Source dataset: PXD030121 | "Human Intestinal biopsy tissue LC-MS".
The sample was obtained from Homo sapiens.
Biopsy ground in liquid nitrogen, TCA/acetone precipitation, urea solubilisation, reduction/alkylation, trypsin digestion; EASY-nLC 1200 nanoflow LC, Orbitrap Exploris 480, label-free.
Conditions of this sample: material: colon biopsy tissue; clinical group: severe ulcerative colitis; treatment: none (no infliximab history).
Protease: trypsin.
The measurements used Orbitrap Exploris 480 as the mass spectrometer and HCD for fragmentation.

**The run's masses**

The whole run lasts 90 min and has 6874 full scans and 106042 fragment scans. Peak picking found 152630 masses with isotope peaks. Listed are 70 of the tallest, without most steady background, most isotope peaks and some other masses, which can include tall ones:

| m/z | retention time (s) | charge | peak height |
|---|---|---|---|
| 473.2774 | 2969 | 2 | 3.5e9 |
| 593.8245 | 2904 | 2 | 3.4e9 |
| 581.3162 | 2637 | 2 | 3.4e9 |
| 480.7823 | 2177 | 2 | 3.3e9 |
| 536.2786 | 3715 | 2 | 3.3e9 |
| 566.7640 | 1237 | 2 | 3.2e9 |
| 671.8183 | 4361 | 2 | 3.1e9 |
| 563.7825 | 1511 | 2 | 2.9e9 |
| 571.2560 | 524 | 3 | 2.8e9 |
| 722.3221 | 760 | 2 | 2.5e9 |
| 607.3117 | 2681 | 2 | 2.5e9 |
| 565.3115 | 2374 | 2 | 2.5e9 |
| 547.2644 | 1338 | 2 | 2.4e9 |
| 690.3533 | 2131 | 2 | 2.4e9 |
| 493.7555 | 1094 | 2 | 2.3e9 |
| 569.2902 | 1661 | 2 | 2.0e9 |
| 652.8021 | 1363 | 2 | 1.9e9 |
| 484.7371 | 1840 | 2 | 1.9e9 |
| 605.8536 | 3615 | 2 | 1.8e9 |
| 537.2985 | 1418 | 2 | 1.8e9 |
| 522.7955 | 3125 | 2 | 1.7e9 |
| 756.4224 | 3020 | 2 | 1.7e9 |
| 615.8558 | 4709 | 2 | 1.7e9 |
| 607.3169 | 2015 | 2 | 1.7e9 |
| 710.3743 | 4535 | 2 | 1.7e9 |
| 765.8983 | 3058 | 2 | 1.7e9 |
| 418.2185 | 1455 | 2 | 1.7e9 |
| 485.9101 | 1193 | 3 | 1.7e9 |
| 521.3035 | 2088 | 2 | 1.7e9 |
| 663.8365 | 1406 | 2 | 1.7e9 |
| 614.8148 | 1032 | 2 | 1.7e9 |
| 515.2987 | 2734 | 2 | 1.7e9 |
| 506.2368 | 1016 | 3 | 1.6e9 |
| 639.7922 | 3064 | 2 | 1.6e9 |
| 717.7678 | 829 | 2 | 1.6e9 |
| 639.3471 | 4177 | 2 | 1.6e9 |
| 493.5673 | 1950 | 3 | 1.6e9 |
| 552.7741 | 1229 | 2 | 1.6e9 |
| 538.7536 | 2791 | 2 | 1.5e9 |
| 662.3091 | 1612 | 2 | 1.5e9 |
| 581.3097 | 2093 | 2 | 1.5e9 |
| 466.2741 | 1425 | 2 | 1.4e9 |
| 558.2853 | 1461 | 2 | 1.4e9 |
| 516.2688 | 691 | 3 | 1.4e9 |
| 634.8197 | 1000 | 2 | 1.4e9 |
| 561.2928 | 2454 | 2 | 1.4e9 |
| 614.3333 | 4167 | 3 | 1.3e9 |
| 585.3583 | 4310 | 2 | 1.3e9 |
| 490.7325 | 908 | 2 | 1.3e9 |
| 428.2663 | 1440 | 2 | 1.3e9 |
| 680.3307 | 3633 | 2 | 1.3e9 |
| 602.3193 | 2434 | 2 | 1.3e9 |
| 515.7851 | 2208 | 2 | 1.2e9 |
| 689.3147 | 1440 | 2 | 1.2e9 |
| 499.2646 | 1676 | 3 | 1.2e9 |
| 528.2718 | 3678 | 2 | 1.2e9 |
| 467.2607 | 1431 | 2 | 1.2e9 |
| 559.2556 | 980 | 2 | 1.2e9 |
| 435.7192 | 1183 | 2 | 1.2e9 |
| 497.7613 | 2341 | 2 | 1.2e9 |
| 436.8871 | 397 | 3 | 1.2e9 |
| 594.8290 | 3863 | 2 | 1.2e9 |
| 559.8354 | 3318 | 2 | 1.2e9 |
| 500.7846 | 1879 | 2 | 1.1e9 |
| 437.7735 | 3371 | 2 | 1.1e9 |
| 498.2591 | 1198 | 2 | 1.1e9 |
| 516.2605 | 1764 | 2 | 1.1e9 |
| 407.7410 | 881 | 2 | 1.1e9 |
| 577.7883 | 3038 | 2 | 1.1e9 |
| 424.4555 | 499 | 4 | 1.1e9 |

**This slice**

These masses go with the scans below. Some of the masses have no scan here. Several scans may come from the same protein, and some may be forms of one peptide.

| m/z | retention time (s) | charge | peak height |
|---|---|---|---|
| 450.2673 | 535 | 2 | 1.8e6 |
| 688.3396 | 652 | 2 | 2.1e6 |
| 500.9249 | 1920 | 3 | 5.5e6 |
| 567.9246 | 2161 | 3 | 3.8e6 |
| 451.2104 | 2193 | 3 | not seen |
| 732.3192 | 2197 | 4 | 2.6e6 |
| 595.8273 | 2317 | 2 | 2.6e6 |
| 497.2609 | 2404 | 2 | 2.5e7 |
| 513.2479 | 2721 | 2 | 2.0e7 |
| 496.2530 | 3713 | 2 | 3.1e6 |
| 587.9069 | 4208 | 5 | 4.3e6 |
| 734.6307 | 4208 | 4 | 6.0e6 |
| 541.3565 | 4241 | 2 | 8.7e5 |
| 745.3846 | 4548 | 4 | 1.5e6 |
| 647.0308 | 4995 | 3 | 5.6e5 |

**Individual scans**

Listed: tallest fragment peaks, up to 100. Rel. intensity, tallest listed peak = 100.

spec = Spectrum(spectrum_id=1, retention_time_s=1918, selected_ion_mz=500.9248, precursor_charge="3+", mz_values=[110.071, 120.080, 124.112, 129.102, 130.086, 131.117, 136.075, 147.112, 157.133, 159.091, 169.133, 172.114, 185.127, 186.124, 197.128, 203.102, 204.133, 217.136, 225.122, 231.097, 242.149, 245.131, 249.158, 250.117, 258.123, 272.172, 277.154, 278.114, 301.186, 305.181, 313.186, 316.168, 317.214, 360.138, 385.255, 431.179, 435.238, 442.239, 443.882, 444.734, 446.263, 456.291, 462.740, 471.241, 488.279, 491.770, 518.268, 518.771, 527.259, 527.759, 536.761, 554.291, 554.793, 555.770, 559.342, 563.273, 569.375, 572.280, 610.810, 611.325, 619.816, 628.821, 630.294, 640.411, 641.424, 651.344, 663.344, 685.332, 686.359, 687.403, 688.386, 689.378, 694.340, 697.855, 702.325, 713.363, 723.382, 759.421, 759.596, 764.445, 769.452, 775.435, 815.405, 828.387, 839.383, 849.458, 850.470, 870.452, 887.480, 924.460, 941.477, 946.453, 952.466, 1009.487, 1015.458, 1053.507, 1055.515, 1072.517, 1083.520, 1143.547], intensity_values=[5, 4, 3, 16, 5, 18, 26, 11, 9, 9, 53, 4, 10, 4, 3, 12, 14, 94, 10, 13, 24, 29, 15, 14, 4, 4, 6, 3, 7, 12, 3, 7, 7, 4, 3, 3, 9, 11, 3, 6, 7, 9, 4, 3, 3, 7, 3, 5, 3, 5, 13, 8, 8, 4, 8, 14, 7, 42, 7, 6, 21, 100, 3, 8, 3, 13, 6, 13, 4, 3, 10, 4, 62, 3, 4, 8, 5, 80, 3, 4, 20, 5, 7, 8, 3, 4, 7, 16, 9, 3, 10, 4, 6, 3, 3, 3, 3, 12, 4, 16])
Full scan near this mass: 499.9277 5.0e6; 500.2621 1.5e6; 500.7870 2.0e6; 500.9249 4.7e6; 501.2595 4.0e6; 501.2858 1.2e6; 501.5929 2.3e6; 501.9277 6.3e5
Marked peaks: 147.112 = y1+, 204.133 = y2+, 305.181 = y3+, 442.239 = y4+, 713.363 = y6+, 828.387 = y7+, 941.477 = y8+, 471.241 = y8++, 1072.517 = y9+, 536.761 = y9++, 1143.547 = y10+, 572.280 = y10++, 628.821 = y11++, 694.340 = y12++, 245.131 = b2+, 129.102 = y1-H2O+, 130.086 = y1-NH3+, 186.124 = y2-H2O+, 527.759 = y9-H2O++, 563.273 = y10-H2O++, 619.816 = y11-H2O++, 685.332 = y12-H2O++, 217.136 = a2+, 157.133 = int. IA-CO, 185.127 = int. IA, 316.168 = int. MIA, 110.071 = imm H
Peptide: IMIAMLDRDHTGK [firm, 99%]
Probably co-isolated: LQAEIEGLK [z=2] - 242.149 = b2+, 313.186 = b3+, 317.214 = y3+, 559.342 = y5+, 688.386 = y6+, 759.421 = y7+, 887.480 = y8+

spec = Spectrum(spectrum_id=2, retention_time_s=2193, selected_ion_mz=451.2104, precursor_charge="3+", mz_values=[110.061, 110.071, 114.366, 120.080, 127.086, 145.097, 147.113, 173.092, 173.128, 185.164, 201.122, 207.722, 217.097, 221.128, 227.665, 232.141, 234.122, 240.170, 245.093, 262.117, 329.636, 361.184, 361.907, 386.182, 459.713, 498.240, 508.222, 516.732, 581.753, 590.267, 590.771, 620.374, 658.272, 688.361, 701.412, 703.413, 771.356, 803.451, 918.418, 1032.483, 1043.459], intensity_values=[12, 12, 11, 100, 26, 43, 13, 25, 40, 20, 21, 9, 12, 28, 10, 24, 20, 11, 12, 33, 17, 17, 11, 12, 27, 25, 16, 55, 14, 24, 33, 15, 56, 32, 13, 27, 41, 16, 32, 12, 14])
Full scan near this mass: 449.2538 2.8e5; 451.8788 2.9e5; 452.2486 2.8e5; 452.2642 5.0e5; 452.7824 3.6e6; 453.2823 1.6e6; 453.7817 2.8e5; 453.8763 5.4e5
Marked peaks: 232.141 = y2+, 361.184 = y3+, 498.240 = y4+, 658.272 = y5+, 329.636 = y5++, 771.356 = y6+, 386.182 = y6++, 918.418 = y7+, 459.713 = y7++, 1032.483 = y8+, 516.732 = y8++, 590.267 = y9++, 173.092 = b2+, 508.222 = y8-NH3++, 581.753 = y9-NH3++, 145.097 = a2+, 234.122 = int. FN-CO, 262.117 = int. FN, 110.071 = imm H, 120.080 = imm F, 590.771 = y9++ 13C
Peptide: ATFNFLC(cam)HEGR [firm, 99%]

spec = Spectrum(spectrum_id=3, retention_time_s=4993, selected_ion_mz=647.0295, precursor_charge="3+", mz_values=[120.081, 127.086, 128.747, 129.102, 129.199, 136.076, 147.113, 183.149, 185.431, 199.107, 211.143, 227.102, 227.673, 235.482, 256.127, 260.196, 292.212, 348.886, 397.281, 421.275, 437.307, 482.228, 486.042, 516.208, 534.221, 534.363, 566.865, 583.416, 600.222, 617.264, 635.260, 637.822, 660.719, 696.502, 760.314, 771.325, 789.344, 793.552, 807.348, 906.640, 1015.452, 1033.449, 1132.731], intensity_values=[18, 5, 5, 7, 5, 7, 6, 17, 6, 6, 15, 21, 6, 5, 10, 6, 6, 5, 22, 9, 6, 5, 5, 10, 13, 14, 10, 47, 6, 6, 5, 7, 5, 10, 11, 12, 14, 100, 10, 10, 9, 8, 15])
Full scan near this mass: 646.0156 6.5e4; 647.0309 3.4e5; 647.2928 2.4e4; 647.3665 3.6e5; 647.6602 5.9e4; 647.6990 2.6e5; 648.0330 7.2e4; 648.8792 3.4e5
Marked peaks: 147.113 = y1+, 260.196 = y2+, 583.416 = y5+, 292.212 = y5++, 696.502 = y6+, 793.552 = y7+, 397.281 = y7++, 906.640 = y8+, 1132.731 = y10+, 566.865 = y10++, 807.348 = b8+, 1033.449 = b10+, 129.102 = y1-H2O+, 256.127 = b3-H2O+, 789.344 = b8-H2O+, 183.149 = int. LP-CO, 199.107 = int. TP, 211.143 = int. LP, 227.102 = int. PE, 534.221 = int. PDGYT, 534.363 = int. PLPLI, 136.076 = imm Y
Peptide: ATTPDGYTPELPLPLIIK [good, 90%]

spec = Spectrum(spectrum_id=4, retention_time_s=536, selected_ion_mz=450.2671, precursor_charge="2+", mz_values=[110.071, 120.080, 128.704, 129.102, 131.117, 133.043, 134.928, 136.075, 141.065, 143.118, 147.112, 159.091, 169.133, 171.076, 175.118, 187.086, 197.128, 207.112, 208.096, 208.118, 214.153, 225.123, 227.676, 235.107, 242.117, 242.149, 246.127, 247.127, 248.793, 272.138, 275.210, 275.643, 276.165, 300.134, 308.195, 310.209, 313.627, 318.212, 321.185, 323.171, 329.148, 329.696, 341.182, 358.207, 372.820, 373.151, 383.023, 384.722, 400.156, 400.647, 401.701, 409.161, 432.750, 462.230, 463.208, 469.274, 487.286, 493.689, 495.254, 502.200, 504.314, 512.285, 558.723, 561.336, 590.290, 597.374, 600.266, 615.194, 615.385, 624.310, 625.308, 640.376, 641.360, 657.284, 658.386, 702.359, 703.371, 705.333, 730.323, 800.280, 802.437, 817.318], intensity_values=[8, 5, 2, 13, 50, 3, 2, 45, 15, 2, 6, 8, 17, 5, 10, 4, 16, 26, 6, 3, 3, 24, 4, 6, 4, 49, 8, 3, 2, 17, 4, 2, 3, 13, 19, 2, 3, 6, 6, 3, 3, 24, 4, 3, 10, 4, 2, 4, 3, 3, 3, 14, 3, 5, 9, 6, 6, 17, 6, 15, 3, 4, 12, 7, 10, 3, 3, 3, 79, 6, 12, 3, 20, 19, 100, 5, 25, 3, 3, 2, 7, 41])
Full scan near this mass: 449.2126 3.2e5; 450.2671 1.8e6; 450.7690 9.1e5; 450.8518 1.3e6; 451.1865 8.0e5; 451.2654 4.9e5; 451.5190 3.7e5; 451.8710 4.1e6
Marked peaks: 147.112 = y1+, 318.212 = y2+, 504.314 = y4+, 561.336 = y5+, 658.386 = y6+, 329.696 = y6++, 242.149 = b2+, 129.102 = y1-H2O+, 487.286 = y4-NH3+, 640.376 = y6-H2O+, 641.360 = y6-NH3+, 321.185 = y6-NH3++, 384.722 = y7-H2O++, 225.123 = b2-NH3+, 214.153 = a2+, 341.182 = int. PGSV, 358.207 = int. SVK(carb), 512.285 = int. PGSVK(carb)
Peptide: LQPGSVK(carb)K [good, 90%]

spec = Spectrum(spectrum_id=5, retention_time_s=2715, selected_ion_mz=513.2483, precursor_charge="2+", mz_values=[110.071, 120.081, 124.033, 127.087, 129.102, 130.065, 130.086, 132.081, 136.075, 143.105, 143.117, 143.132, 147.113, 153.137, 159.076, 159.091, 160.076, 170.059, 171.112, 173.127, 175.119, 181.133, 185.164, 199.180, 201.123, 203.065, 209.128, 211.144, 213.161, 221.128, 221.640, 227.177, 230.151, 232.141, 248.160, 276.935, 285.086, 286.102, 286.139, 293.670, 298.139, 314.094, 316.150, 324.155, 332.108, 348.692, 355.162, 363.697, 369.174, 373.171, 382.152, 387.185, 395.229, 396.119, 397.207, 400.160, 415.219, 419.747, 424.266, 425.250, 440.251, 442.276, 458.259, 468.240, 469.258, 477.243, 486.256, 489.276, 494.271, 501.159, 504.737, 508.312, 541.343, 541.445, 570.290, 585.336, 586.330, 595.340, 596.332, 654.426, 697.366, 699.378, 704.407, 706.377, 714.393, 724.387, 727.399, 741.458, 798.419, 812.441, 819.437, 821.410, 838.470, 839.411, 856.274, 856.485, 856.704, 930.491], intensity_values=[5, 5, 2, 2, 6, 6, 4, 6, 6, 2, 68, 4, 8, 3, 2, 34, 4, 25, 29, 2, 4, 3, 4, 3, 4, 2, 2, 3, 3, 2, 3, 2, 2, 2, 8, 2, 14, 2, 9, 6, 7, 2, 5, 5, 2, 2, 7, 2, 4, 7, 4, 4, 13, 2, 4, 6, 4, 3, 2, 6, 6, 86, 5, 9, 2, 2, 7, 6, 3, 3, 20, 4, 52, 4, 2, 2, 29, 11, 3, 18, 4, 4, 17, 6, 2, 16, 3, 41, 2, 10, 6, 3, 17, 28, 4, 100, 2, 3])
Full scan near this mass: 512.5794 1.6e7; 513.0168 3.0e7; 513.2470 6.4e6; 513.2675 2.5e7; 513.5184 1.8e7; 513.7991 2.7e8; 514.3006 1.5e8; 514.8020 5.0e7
Marked peaks: 147.113 = y1+, 248.160 = y2+, 395.229 = y3+, 508.312 = y4+, 595.340 = y5+, 724.387 = y6+, 839.411 = y7+, 129.102 = y1-H2O+, 130.086 = y1-NH3+, 230.151 = y2-H2O+, 706.377 = y6-H2O+, 821.410 = y7-H2O+, 504.737 = precursor-NH3++, 120.081 = imm F, 159.091 = imm W
Peptide: WDESIFTK [firm, 99%]
Probably co-isolated: AVDSLVPIGR [z=2] - 171.112 = b2+, 175.119 = y1+, 232.141 = y2+, 286.139 = b3+, 373.171 = b4+, 442.276 = y4+, 486.256 = b5+, 541.343 = y5+, 654.426 = y6+, 741.458 = y7+, 856.485 = y8+

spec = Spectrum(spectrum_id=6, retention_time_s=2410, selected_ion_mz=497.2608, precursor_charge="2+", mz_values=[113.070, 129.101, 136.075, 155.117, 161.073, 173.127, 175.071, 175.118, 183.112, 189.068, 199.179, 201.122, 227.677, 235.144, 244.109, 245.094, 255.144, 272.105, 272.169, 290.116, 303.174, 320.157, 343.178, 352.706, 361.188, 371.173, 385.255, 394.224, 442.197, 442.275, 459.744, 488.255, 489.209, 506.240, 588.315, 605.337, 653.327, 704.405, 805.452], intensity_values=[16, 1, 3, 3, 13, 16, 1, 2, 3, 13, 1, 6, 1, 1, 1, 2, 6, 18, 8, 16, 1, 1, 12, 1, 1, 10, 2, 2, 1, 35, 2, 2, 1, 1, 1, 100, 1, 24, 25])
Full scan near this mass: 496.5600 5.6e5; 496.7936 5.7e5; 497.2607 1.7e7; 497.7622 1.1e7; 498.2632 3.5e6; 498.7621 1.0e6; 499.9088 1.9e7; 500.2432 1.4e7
Marked peaks: 175.118 = y1+, 272.169 = y2+, 385.255 = y3+, 442.275 = y4+, 605.337 = y5+, 303.174 = y5++, 704.405 = y6+, 352.706 = y6++, 805.452 = y7+, 189.068 = b2+, 290.116 = b3+, 255.144 = y2-NH3+, 588.315 = y5-NH3+, 394.224 = y7-H2O++, 459.744 = y8-H2O++, 272.105 = b3-H2O+, 371.173 = b4-H2O+, 161.073 = a2+, 488.255 = precursor-H2O++, 173.127 = int. TV-CO, 183.112 = int. TV-H2O, 201.122 = int. TV, 320.157 = int. VYG, 136.075 = imm Y
Peptide: GMTVYGLPR [firm, 99%]

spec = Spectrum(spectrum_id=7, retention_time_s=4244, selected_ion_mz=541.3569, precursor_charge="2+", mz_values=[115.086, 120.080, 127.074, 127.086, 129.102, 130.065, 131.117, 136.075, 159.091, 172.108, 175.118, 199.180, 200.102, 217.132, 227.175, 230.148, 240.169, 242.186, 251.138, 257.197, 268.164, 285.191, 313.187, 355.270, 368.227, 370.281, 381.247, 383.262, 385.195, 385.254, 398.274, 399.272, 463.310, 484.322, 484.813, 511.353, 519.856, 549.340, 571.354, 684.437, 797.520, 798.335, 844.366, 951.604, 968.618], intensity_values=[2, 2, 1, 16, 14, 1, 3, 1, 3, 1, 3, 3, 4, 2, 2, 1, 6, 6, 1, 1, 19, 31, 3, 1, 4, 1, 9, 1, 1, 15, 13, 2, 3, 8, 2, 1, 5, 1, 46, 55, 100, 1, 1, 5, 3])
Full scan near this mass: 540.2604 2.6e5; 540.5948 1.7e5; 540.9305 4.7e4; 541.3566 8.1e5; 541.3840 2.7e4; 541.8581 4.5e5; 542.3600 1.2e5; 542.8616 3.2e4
Marked peaks: 175.118 = y1+, 385.254 = y3+, 484.322 = y4+, 571.354 = y5+, 684.437 = y6+, 797.520 = y7+, 968.618 = y8+, 484.813 = y8++, 285.191 = b2+, 398.274 = b3+, 511.353 = b4+, 368.227 = y3-NH3+, 268.164 = b2-NH3+, 381.247 = b3-NH3+, 257.197 = a2+, 370.281 = a3+, 199.180 = int. LL-CO, 227.175 = int. LL
Peptide: LK(carb)LLSVPLR [good, 90%]

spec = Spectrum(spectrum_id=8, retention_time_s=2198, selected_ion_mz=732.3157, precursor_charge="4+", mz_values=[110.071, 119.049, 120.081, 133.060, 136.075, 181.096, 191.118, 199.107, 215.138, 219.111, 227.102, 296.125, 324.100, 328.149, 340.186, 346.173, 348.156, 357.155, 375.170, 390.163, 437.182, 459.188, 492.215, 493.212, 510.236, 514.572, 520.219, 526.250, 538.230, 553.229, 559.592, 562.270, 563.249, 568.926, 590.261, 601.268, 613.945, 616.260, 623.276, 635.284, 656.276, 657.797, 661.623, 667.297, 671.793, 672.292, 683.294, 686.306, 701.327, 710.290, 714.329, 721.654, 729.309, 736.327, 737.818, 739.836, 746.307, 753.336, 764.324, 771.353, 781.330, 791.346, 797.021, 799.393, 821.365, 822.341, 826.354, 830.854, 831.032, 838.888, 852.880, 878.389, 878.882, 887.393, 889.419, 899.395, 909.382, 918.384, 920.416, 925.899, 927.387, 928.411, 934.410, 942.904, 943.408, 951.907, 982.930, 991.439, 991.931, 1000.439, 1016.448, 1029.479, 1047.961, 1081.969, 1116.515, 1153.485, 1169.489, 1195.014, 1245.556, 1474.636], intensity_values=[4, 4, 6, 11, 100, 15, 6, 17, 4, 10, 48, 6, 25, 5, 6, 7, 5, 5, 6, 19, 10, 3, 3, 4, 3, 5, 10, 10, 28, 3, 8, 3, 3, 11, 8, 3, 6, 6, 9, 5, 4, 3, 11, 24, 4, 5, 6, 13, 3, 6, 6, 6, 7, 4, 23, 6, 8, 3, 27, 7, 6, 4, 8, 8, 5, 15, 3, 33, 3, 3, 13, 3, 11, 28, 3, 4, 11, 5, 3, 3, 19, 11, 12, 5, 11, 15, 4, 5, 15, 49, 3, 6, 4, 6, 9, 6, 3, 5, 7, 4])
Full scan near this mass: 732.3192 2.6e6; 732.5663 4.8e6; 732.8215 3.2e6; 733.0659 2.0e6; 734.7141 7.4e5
Marked peaks: 133.060 = y1+, 296.125 = y2+, 459.188 = y3+, 710.290 = y5+, 781.330 = y6+, 918.384 = y7+, 1169.489 = y9+, 1474.636 = y12+, 737.818 = y12++, 492.215 = y12+++, 830.854 = y14++, 887.393 = y15++, 951.907 = y16++, 1000.439 = y17++, 667.297 = y17+++, 1081.969 = y18++, 721.654 = y18+++, 1195.014 = y20++, 797.021 = y20+++, 1245.556 = y21++, 623.276 = y21++++, 324.100 = b2+, 437.182 = b3+, 538.230 = b4+, 635.284 = b5+, 764.324 = b6+, 927.387 = b7+, 1153.485 = b9+, 729.309 = y12-NH3++, 822.341 = y14-NH3++, 878.389 = y15-H2O++, 878.882 = y15-NH3++, 942.904 = y16-H2O++, 943.408 = y16-NH3++, 991.439 = y17-H2O++, 991.931 = y17-NH3++, 520.219 = b4-H2O+, 746.307 = b6-H2O+, 909.382 = b7-H2O+, 510.236 = a4+, 736.327 = a6+, 899.395 = a7+, 181.096 = int. TP-H2O, 199.107 = int. TP, 215.138 = int. LT, 227.102 = int. PE, 328.149 = int. TPE, 340.186 = int. PEL, 375.170 = int. C(cam)LT, 390.163 = int. PEY, 526.250 = int. PELGE, 616.260 = int. PEYPE, 110.071 = imm H, 136.075 = imm Y
Peptide: YC(cam)LTPEYPELGEPAHNHHAHNYYN [firm, 99%]

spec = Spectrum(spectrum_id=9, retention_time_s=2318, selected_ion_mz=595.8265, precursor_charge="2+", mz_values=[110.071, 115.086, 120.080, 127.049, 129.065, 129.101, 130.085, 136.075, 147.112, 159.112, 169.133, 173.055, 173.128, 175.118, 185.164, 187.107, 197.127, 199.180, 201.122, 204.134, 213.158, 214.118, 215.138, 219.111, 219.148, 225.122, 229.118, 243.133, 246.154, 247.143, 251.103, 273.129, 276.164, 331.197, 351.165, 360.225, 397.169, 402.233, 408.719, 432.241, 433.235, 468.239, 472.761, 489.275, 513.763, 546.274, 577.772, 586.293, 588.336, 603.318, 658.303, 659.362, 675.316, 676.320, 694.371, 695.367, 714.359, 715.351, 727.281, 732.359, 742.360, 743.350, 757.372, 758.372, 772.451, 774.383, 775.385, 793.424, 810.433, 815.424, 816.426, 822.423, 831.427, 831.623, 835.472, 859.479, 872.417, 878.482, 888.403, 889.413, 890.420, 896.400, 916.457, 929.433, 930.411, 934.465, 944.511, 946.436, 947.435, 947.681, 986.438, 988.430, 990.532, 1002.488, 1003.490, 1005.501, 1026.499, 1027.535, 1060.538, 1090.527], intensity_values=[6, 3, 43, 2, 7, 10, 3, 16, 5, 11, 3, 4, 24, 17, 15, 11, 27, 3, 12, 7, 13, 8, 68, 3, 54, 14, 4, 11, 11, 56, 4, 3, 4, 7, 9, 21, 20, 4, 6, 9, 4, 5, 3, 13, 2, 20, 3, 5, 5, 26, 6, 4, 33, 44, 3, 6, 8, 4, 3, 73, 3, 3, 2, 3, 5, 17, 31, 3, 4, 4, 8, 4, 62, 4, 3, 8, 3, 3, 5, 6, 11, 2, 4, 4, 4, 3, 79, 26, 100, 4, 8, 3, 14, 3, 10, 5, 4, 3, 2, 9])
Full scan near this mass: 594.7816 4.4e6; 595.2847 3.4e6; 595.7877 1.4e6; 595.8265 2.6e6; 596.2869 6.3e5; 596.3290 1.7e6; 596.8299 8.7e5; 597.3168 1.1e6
Marked peaks: 175.118 = y1+, 276.164 = y2+, 489.275 = y5+, 603.318 = y6+, 732.359 = y7+, 831.427 = y8+, 944.511 = y9+, 472.761 = y9++, 247.143 = b2+, 360.225 = b3+, 588.336 = b5+, 816.426 = b8+, 586.293 = y6-NH3+, 219.148 = a2+, 214.118 = int. GGV, 120.080 = imm F
Peptide: FVLVENGGVTR [firm, 99%]

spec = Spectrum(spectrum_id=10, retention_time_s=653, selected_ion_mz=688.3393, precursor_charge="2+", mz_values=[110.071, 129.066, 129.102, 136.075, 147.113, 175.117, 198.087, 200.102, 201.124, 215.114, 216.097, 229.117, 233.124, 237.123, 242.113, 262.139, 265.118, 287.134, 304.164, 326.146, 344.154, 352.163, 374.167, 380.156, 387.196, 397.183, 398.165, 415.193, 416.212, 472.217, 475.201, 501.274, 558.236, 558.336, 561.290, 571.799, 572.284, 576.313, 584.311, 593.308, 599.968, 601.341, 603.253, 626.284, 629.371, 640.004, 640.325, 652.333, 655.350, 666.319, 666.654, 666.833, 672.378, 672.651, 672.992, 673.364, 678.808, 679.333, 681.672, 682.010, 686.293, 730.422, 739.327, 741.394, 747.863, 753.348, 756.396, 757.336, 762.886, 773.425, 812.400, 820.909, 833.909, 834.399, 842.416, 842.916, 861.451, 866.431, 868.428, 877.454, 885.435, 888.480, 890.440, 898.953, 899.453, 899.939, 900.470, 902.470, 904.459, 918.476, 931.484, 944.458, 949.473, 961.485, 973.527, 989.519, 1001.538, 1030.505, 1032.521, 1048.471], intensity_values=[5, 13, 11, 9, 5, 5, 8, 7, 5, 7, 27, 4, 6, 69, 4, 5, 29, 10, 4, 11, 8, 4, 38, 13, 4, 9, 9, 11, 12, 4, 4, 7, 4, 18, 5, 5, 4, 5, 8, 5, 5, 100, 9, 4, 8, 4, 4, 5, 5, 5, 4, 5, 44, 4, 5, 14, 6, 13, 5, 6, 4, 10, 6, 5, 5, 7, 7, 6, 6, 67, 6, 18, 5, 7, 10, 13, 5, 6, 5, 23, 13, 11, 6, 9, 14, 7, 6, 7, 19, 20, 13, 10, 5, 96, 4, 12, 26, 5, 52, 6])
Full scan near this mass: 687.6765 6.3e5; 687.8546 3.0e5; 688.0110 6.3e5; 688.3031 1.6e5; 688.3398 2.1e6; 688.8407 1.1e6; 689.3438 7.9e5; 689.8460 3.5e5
Marked peaks: 175.117 = y1+, 601.341 = y5+, 672.378 = y6+, 773.425 = y7+, 904.459 = y8+, 961.485 = y9+, 1032.521 = y10+, 129.066 = b2+, 216.097 = b3+, 344.154 = b4+, 415.193 = b5+, 472.217 = b6+, 603.253 = b7+, 584.311 = y5-NH3+, 655.350 = y6-NH3+, 756.396 = y7-NH3+, 944.458 = y9-NH3+, 572.284 = y11-NH3++, 198.087 = b3-H2O+, 326.146 = b4-H2O+, 397.183 = b5-H2O+, 398.165 = b5-NH3+, 686.293 = b8-H2O+, 757.336 = b9-H2O+, 387.196 = a5+, 679.333 = precursor-H2O++, 200.102 = int. QA, 287.134 = int. ASQ
Peptide: GASQAGMTAPGTK(carb)R [good, 90%]

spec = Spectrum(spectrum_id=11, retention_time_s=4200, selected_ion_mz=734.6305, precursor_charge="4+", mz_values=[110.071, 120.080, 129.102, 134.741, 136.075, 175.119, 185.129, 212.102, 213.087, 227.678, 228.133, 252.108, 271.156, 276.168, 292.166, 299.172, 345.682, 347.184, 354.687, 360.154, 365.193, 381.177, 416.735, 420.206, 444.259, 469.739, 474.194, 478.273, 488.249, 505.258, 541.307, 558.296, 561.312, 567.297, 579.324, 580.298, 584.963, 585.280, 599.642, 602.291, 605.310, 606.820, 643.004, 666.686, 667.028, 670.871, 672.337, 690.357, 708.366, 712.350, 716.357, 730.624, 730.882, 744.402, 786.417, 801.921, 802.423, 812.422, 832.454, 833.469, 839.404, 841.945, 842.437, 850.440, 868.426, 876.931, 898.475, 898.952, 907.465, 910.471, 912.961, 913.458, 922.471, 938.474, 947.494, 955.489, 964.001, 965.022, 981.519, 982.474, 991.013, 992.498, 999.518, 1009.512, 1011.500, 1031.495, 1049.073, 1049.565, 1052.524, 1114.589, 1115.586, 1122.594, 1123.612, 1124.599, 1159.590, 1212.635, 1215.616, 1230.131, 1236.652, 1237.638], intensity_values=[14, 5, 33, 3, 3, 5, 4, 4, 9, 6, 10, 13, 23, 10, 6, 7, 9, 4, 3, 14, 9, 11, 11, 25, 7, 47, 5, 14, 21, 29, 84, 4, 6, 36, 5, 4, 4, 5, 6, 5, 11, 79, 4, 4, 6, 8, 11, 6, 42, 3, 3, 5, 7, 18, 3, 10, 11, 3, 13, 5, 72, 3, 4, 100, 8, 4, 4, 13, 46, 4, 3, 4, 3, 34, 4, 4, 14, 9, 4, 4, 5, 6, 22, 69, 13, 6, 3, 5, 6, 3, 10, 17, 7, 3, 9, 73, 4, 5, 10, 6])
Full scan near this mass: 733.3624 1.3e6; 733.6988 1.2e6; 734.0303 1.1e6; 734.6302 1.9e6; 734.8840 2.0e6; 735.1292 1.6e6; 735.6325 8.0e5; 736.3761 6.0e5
Marked peaks: 175.119 = y1+, 276.168 = y2+, 444.259 = y4+, 541.307 = y5+, 271.156 = y5++, 832.454 = y7+, 416.735 = y7++, 947.494 = y8+, 1115.586 = y10+, 558.296 = y10++, 1212.635 = y11+, 606.820 = y11++, 670.871 = y12++, 744.402 = y13++, 801.921 = y14++, 850.440 = y15++, 567.297 = y15+++, 907.465 = y16++, 605.310 = y16+++, 964.001 = y17++, 643.004 = y17+++, 999.518 = y18++, 666.686 = y18+++, 1049.073 = y19++, 1114.589 = y20++, 252.108 = b2+, 365.193 = b3+, 478.273 = b4+, 579.324 = b5+, 708.366 = b6+, 354.687 = b6++, 839.404 = b7+, 420.206 = b7++, 938.474 = b8+, 469.739 = b8++, 1009.512 = b9+, 505.258 = b9++, 1122.594 = b10+, 1236.652 = b11+, 1052.524 = b19++, 898.952 = y16-NH3++, 955.489 = y17-NH3++, 991.013 = y18-NH3++, 347.184 = b3-H2O+, 561.312 = b5-H2O+, 690.357 = b6-H2O+, 345.682 = b6-H2O++, 992.498 = b9-NH3+, 716.357 = b13-NH3++, 1237.638 = b22-H2O++, 981.519 = a9+, 185.129 = int. AL, 212.102 = int. NP, 213.087 = int. PD, 228.133 = int. NL, 292.166 = int. YK, 299.172 = int. ALN, 360.154 = int. PDF, 381.177 = int. PPAD, 474.194 = int. NPDF, 488.249 = int. PDFK, 672.337 = int. PPADYK, 110.071 = imm H, 120.080 = imm F, 136.075 = imm Y, 802.423 = y14++ 13C
Peptide: HNLITEMVALNPDFKPPADYKPPATR [firm, 99%]

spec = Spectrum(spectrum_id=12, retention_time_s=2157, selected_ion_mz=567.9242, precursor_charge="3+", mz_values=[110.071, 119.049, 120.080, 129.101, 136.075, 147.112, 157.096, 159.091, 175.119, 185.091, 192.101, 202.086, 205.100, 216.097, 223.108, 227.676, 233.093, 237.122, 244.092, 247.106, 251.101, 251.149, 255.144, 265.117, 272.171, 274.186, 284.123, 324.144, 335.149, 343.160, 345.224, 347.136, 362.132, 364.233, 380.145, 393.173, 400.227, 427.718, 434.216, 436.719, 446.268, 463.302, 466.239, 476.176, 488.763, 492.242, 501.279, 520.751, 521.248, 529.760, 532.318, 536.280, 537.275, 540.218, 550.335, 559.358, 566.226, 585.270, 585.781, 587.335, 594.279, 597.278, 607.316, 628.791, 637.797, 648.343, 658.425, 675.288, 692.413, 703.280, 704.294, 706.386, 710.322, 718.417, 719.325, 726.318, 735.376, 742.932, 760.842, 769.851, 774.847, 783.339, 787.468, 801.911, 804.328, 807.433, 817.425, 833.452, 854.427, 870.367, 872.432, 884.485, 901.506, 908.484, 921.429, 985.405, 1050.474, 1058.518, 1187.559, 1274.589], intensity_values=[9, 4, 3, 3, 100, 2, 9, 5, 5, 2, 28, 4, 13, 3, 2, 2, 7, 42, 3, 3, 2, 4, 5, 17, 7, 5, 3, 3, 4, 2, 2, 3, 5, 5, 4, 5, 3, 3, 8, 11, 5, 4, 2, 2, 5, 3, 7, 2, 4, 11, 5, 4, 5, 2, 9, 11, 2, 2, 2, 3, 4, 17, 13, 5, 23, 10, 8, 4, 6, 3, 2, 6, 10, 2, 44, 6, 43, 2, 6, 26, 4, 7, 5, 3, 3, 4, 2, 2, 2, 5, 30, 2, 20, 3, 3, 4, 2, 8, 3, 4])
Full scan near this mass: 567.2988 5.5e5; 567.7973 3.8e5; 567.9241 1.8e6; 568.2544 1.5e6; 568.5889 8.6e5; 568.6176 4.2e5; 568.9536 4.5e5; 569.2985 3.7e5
Marked peaks: 175.119 = y1+, 272.171 = y2+, 400.227 = y3+, 501.279 = y4+, 648.343 = y5+, 735.376 = y6+, 872.432 = y7+, 436.719 = y7++, 1058.518 = y8+, 529.760 = y8++, 1187.559 = y9+, 594.279 = y9++, 1274.589 = y10+, 637.797 = y10++, 719.325 = y11++, 769.851 = y12++, 265.117 = b2+, 255.144 = y2-NH3+, 854.427 = y7-H2O+, 427.718 = y7-H2O++, 520.751 = y8-H2O++, 521.248 = y8-NH3++, 585.270 = y9-H2O++, 628.791 = y10-H2O++, 710.322 = y11-H2O++, 760.842 = y12-H2O++, 247.106 = b2-H2O+, 237.122 = a2+, 223.108 = int. YS-CO, 233.093 = int. YS-H2O, 251.101 = int. YS, 324.144 = int. WH, 362.132 = int. YSE-H2O, 380.145 = int. YSE, 540.218 = int. SEWH, 566.226 = int. YSEW, 110.071 = imm H, 120.080 = imm F, 136.075 = imm Y, 159.091 = imm W
Peptide: YTYSEWHSFTQPR [firm, 99%]
Probably co-isolated: LHLVSPADSGEYVC(cam)R [z=3] - 251.149 = b2+, 335.149 = y2+, 364.233 = b3+, 434.216 = y3+, 463.302 = b4+, 550.335 = b5+, 597.278 = y4+, 718.417 = b7+, 726.318 = y5+, 783.339 = y6+, 833.452 = b8+, 870.367 = y7+, 985.405 = y8+

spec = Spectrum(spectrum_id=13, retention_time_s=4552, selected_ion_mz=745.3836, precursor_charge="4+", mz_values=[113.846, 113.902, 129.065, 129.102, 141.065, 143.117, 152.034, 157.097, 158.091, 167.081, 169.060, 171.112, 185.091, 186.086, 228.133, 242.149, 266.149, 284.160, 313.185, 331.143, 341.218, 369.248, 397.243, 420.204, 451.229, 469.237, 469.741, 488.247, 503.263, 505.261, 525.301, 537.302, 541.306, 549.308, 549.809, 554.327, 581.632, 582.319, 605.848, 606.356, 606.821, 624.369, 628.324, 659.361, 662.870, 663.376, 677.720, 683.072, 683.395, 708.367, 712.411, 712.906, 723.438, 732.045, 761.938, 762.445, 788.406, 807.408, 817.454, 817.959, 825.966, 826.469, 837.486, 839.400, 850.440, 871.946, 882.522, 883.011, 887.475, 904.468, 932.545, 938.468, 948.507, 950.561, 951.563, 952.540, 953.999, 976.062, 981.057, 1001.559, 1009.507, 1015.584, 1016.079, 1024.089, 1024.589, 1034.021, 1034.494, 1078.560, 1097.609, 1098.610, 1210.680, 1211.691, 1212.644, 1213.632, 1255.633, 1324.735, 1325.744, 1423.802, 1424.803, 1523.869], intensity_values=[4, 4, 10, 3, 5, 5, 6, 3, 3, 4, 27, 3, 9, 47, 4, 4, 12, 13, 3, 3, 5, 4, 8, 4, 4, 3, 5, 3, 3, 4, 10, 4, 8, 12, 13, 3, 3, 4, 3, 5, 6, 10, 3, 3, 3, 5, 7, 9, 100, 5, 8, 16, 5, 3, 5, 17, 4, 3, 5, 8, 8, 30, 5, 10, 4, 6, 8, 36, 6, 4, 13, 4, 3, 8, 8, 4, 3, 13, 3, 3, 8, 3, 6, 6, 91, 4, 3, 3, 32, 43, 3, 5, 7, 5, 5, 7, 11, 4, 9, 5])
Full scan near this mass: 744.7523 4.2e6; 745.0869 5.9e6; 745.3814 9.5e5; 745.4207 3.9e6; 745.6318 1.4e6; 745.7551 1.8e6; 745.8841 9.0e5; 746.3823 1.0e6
Marked peaks: none
Peptide: none found

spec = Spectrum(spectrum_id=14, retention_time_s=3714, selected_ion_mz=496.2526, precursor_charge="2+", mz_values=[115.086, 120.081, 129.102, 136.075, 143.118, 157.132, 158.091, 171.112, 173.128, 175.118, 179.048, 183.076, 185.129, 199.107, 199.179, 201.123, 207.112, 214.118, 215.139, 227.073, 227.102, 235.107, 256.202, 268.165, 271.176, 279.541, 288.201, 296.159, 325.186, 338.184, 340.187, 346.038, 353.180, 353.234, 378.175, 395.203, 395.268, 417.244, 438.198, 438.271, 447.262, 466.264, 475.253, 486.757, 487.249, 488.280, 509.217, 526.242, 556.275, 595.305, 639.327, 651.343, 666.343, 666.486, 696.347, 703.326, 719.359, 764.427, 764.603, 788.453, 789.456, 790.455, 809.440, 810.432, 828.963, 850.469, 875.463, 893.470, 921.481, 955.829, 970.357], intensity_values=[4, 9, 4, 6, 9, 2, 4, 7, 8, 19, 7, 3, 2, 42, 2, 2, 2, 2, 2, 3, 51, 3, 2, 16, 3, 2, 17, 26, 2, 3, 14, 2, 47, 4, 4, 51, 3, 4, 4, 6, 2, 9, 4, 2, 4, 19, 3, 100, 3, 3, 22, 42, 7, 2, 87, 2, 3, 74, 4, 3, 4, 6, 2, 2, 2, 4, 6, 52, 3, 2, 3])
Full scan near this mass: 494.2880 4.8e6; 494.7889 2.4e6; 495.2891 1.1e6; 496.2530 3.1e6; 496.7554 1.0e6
Marked peaks: 175.118 = y1+, 338.184 = y2+, 395.203 = y3+, 526.242 = y4+, 639.327 = y5+, 696.347 = y6+, 183.076 = b2+, 296.159 = b3+, 353.180 = b4+, 466.264 = b5+, 158.091 = y1-NH3+, 378.175 = y3-NH3+, 509.217 = y4-NH3+, 268.165 = a3+, 325.186 = a4+, 438.271 = a5+, 487.249 = precursor-H2O++, 143.118 = int. IG-CO, 157.132 = int. AI-CO, 171.112 = int. IG, 185.129 = int. AI, 136.075 = imm Y
Peptide: (pyro)-QAIGLMGYR [firm, 99%]

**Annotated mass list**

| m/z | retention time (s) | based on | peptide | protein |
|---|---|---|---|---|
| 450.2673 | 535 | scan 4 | LQPGSVK(carb)K | CNN1 (or a close relative) |
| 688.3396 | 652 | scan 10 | GASQAGMTAPGTK(carb)R | CNN1 |
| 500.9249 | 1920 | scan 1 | IMIAMLDRDHTGK | GCA |
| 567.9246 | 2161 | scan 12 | YTYSEWHSFTQPR | DSC2 (or a close relative) |
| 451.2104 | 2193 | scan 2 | ATFNFLC(cam)HEGR | NDUFAF3 |
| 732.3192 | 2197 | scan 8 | YC(cam)LTPEYPELGEPAHNHHAHNYYN | CNN1 |
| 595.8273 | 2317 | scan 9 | FVLVENGGVTR | STBD1 |
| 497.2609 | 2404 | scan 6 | GMTVYGLPR | CNN1 |
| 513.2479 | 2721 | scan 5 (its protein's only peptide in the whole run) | WDESIFTK | TSPAN14 (rests on one peptide) |
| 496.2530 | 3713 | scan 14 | (pyro)-QAIGLMGYR | GCA |
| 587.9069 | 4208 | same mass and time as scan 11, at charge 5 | HNLITEMVALNPDFKPPADYKPPATR | SF1 |
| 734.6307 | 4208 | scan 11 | HNLITEMVALNPDFKPPADYKPPATR | SF1 |
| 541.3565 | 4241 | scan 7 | LK(carb)LLSVPLR | PYCARD |
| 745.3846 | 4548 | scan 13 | unknown | - |
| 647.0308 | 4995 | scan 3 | ATTPDGYTPELPLPLIIK | DSC2 |

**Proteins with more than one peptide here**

- Scans 1 and 14: 2 peptides of Grancalcin (GCA, P28676). These scans cover residues 96-108 and 146-154 of its 217 residues.
- Scans 3 and 12: 2 peptides of Desmocollin-2 (DSC2, Q02487). These scans cover residues 215-232 and 821-833 of its 901 residues. 1 of the peptides could also come from a close relative.
- Scans 4, 6, 8 and 10: 4 peptides of Calponin-1 (CNN1, P51911). These scans cover residues 67-74, 213-226, 257-265 and 272-295 of its 297 residues. 1 of the peptides could also come from a close relative.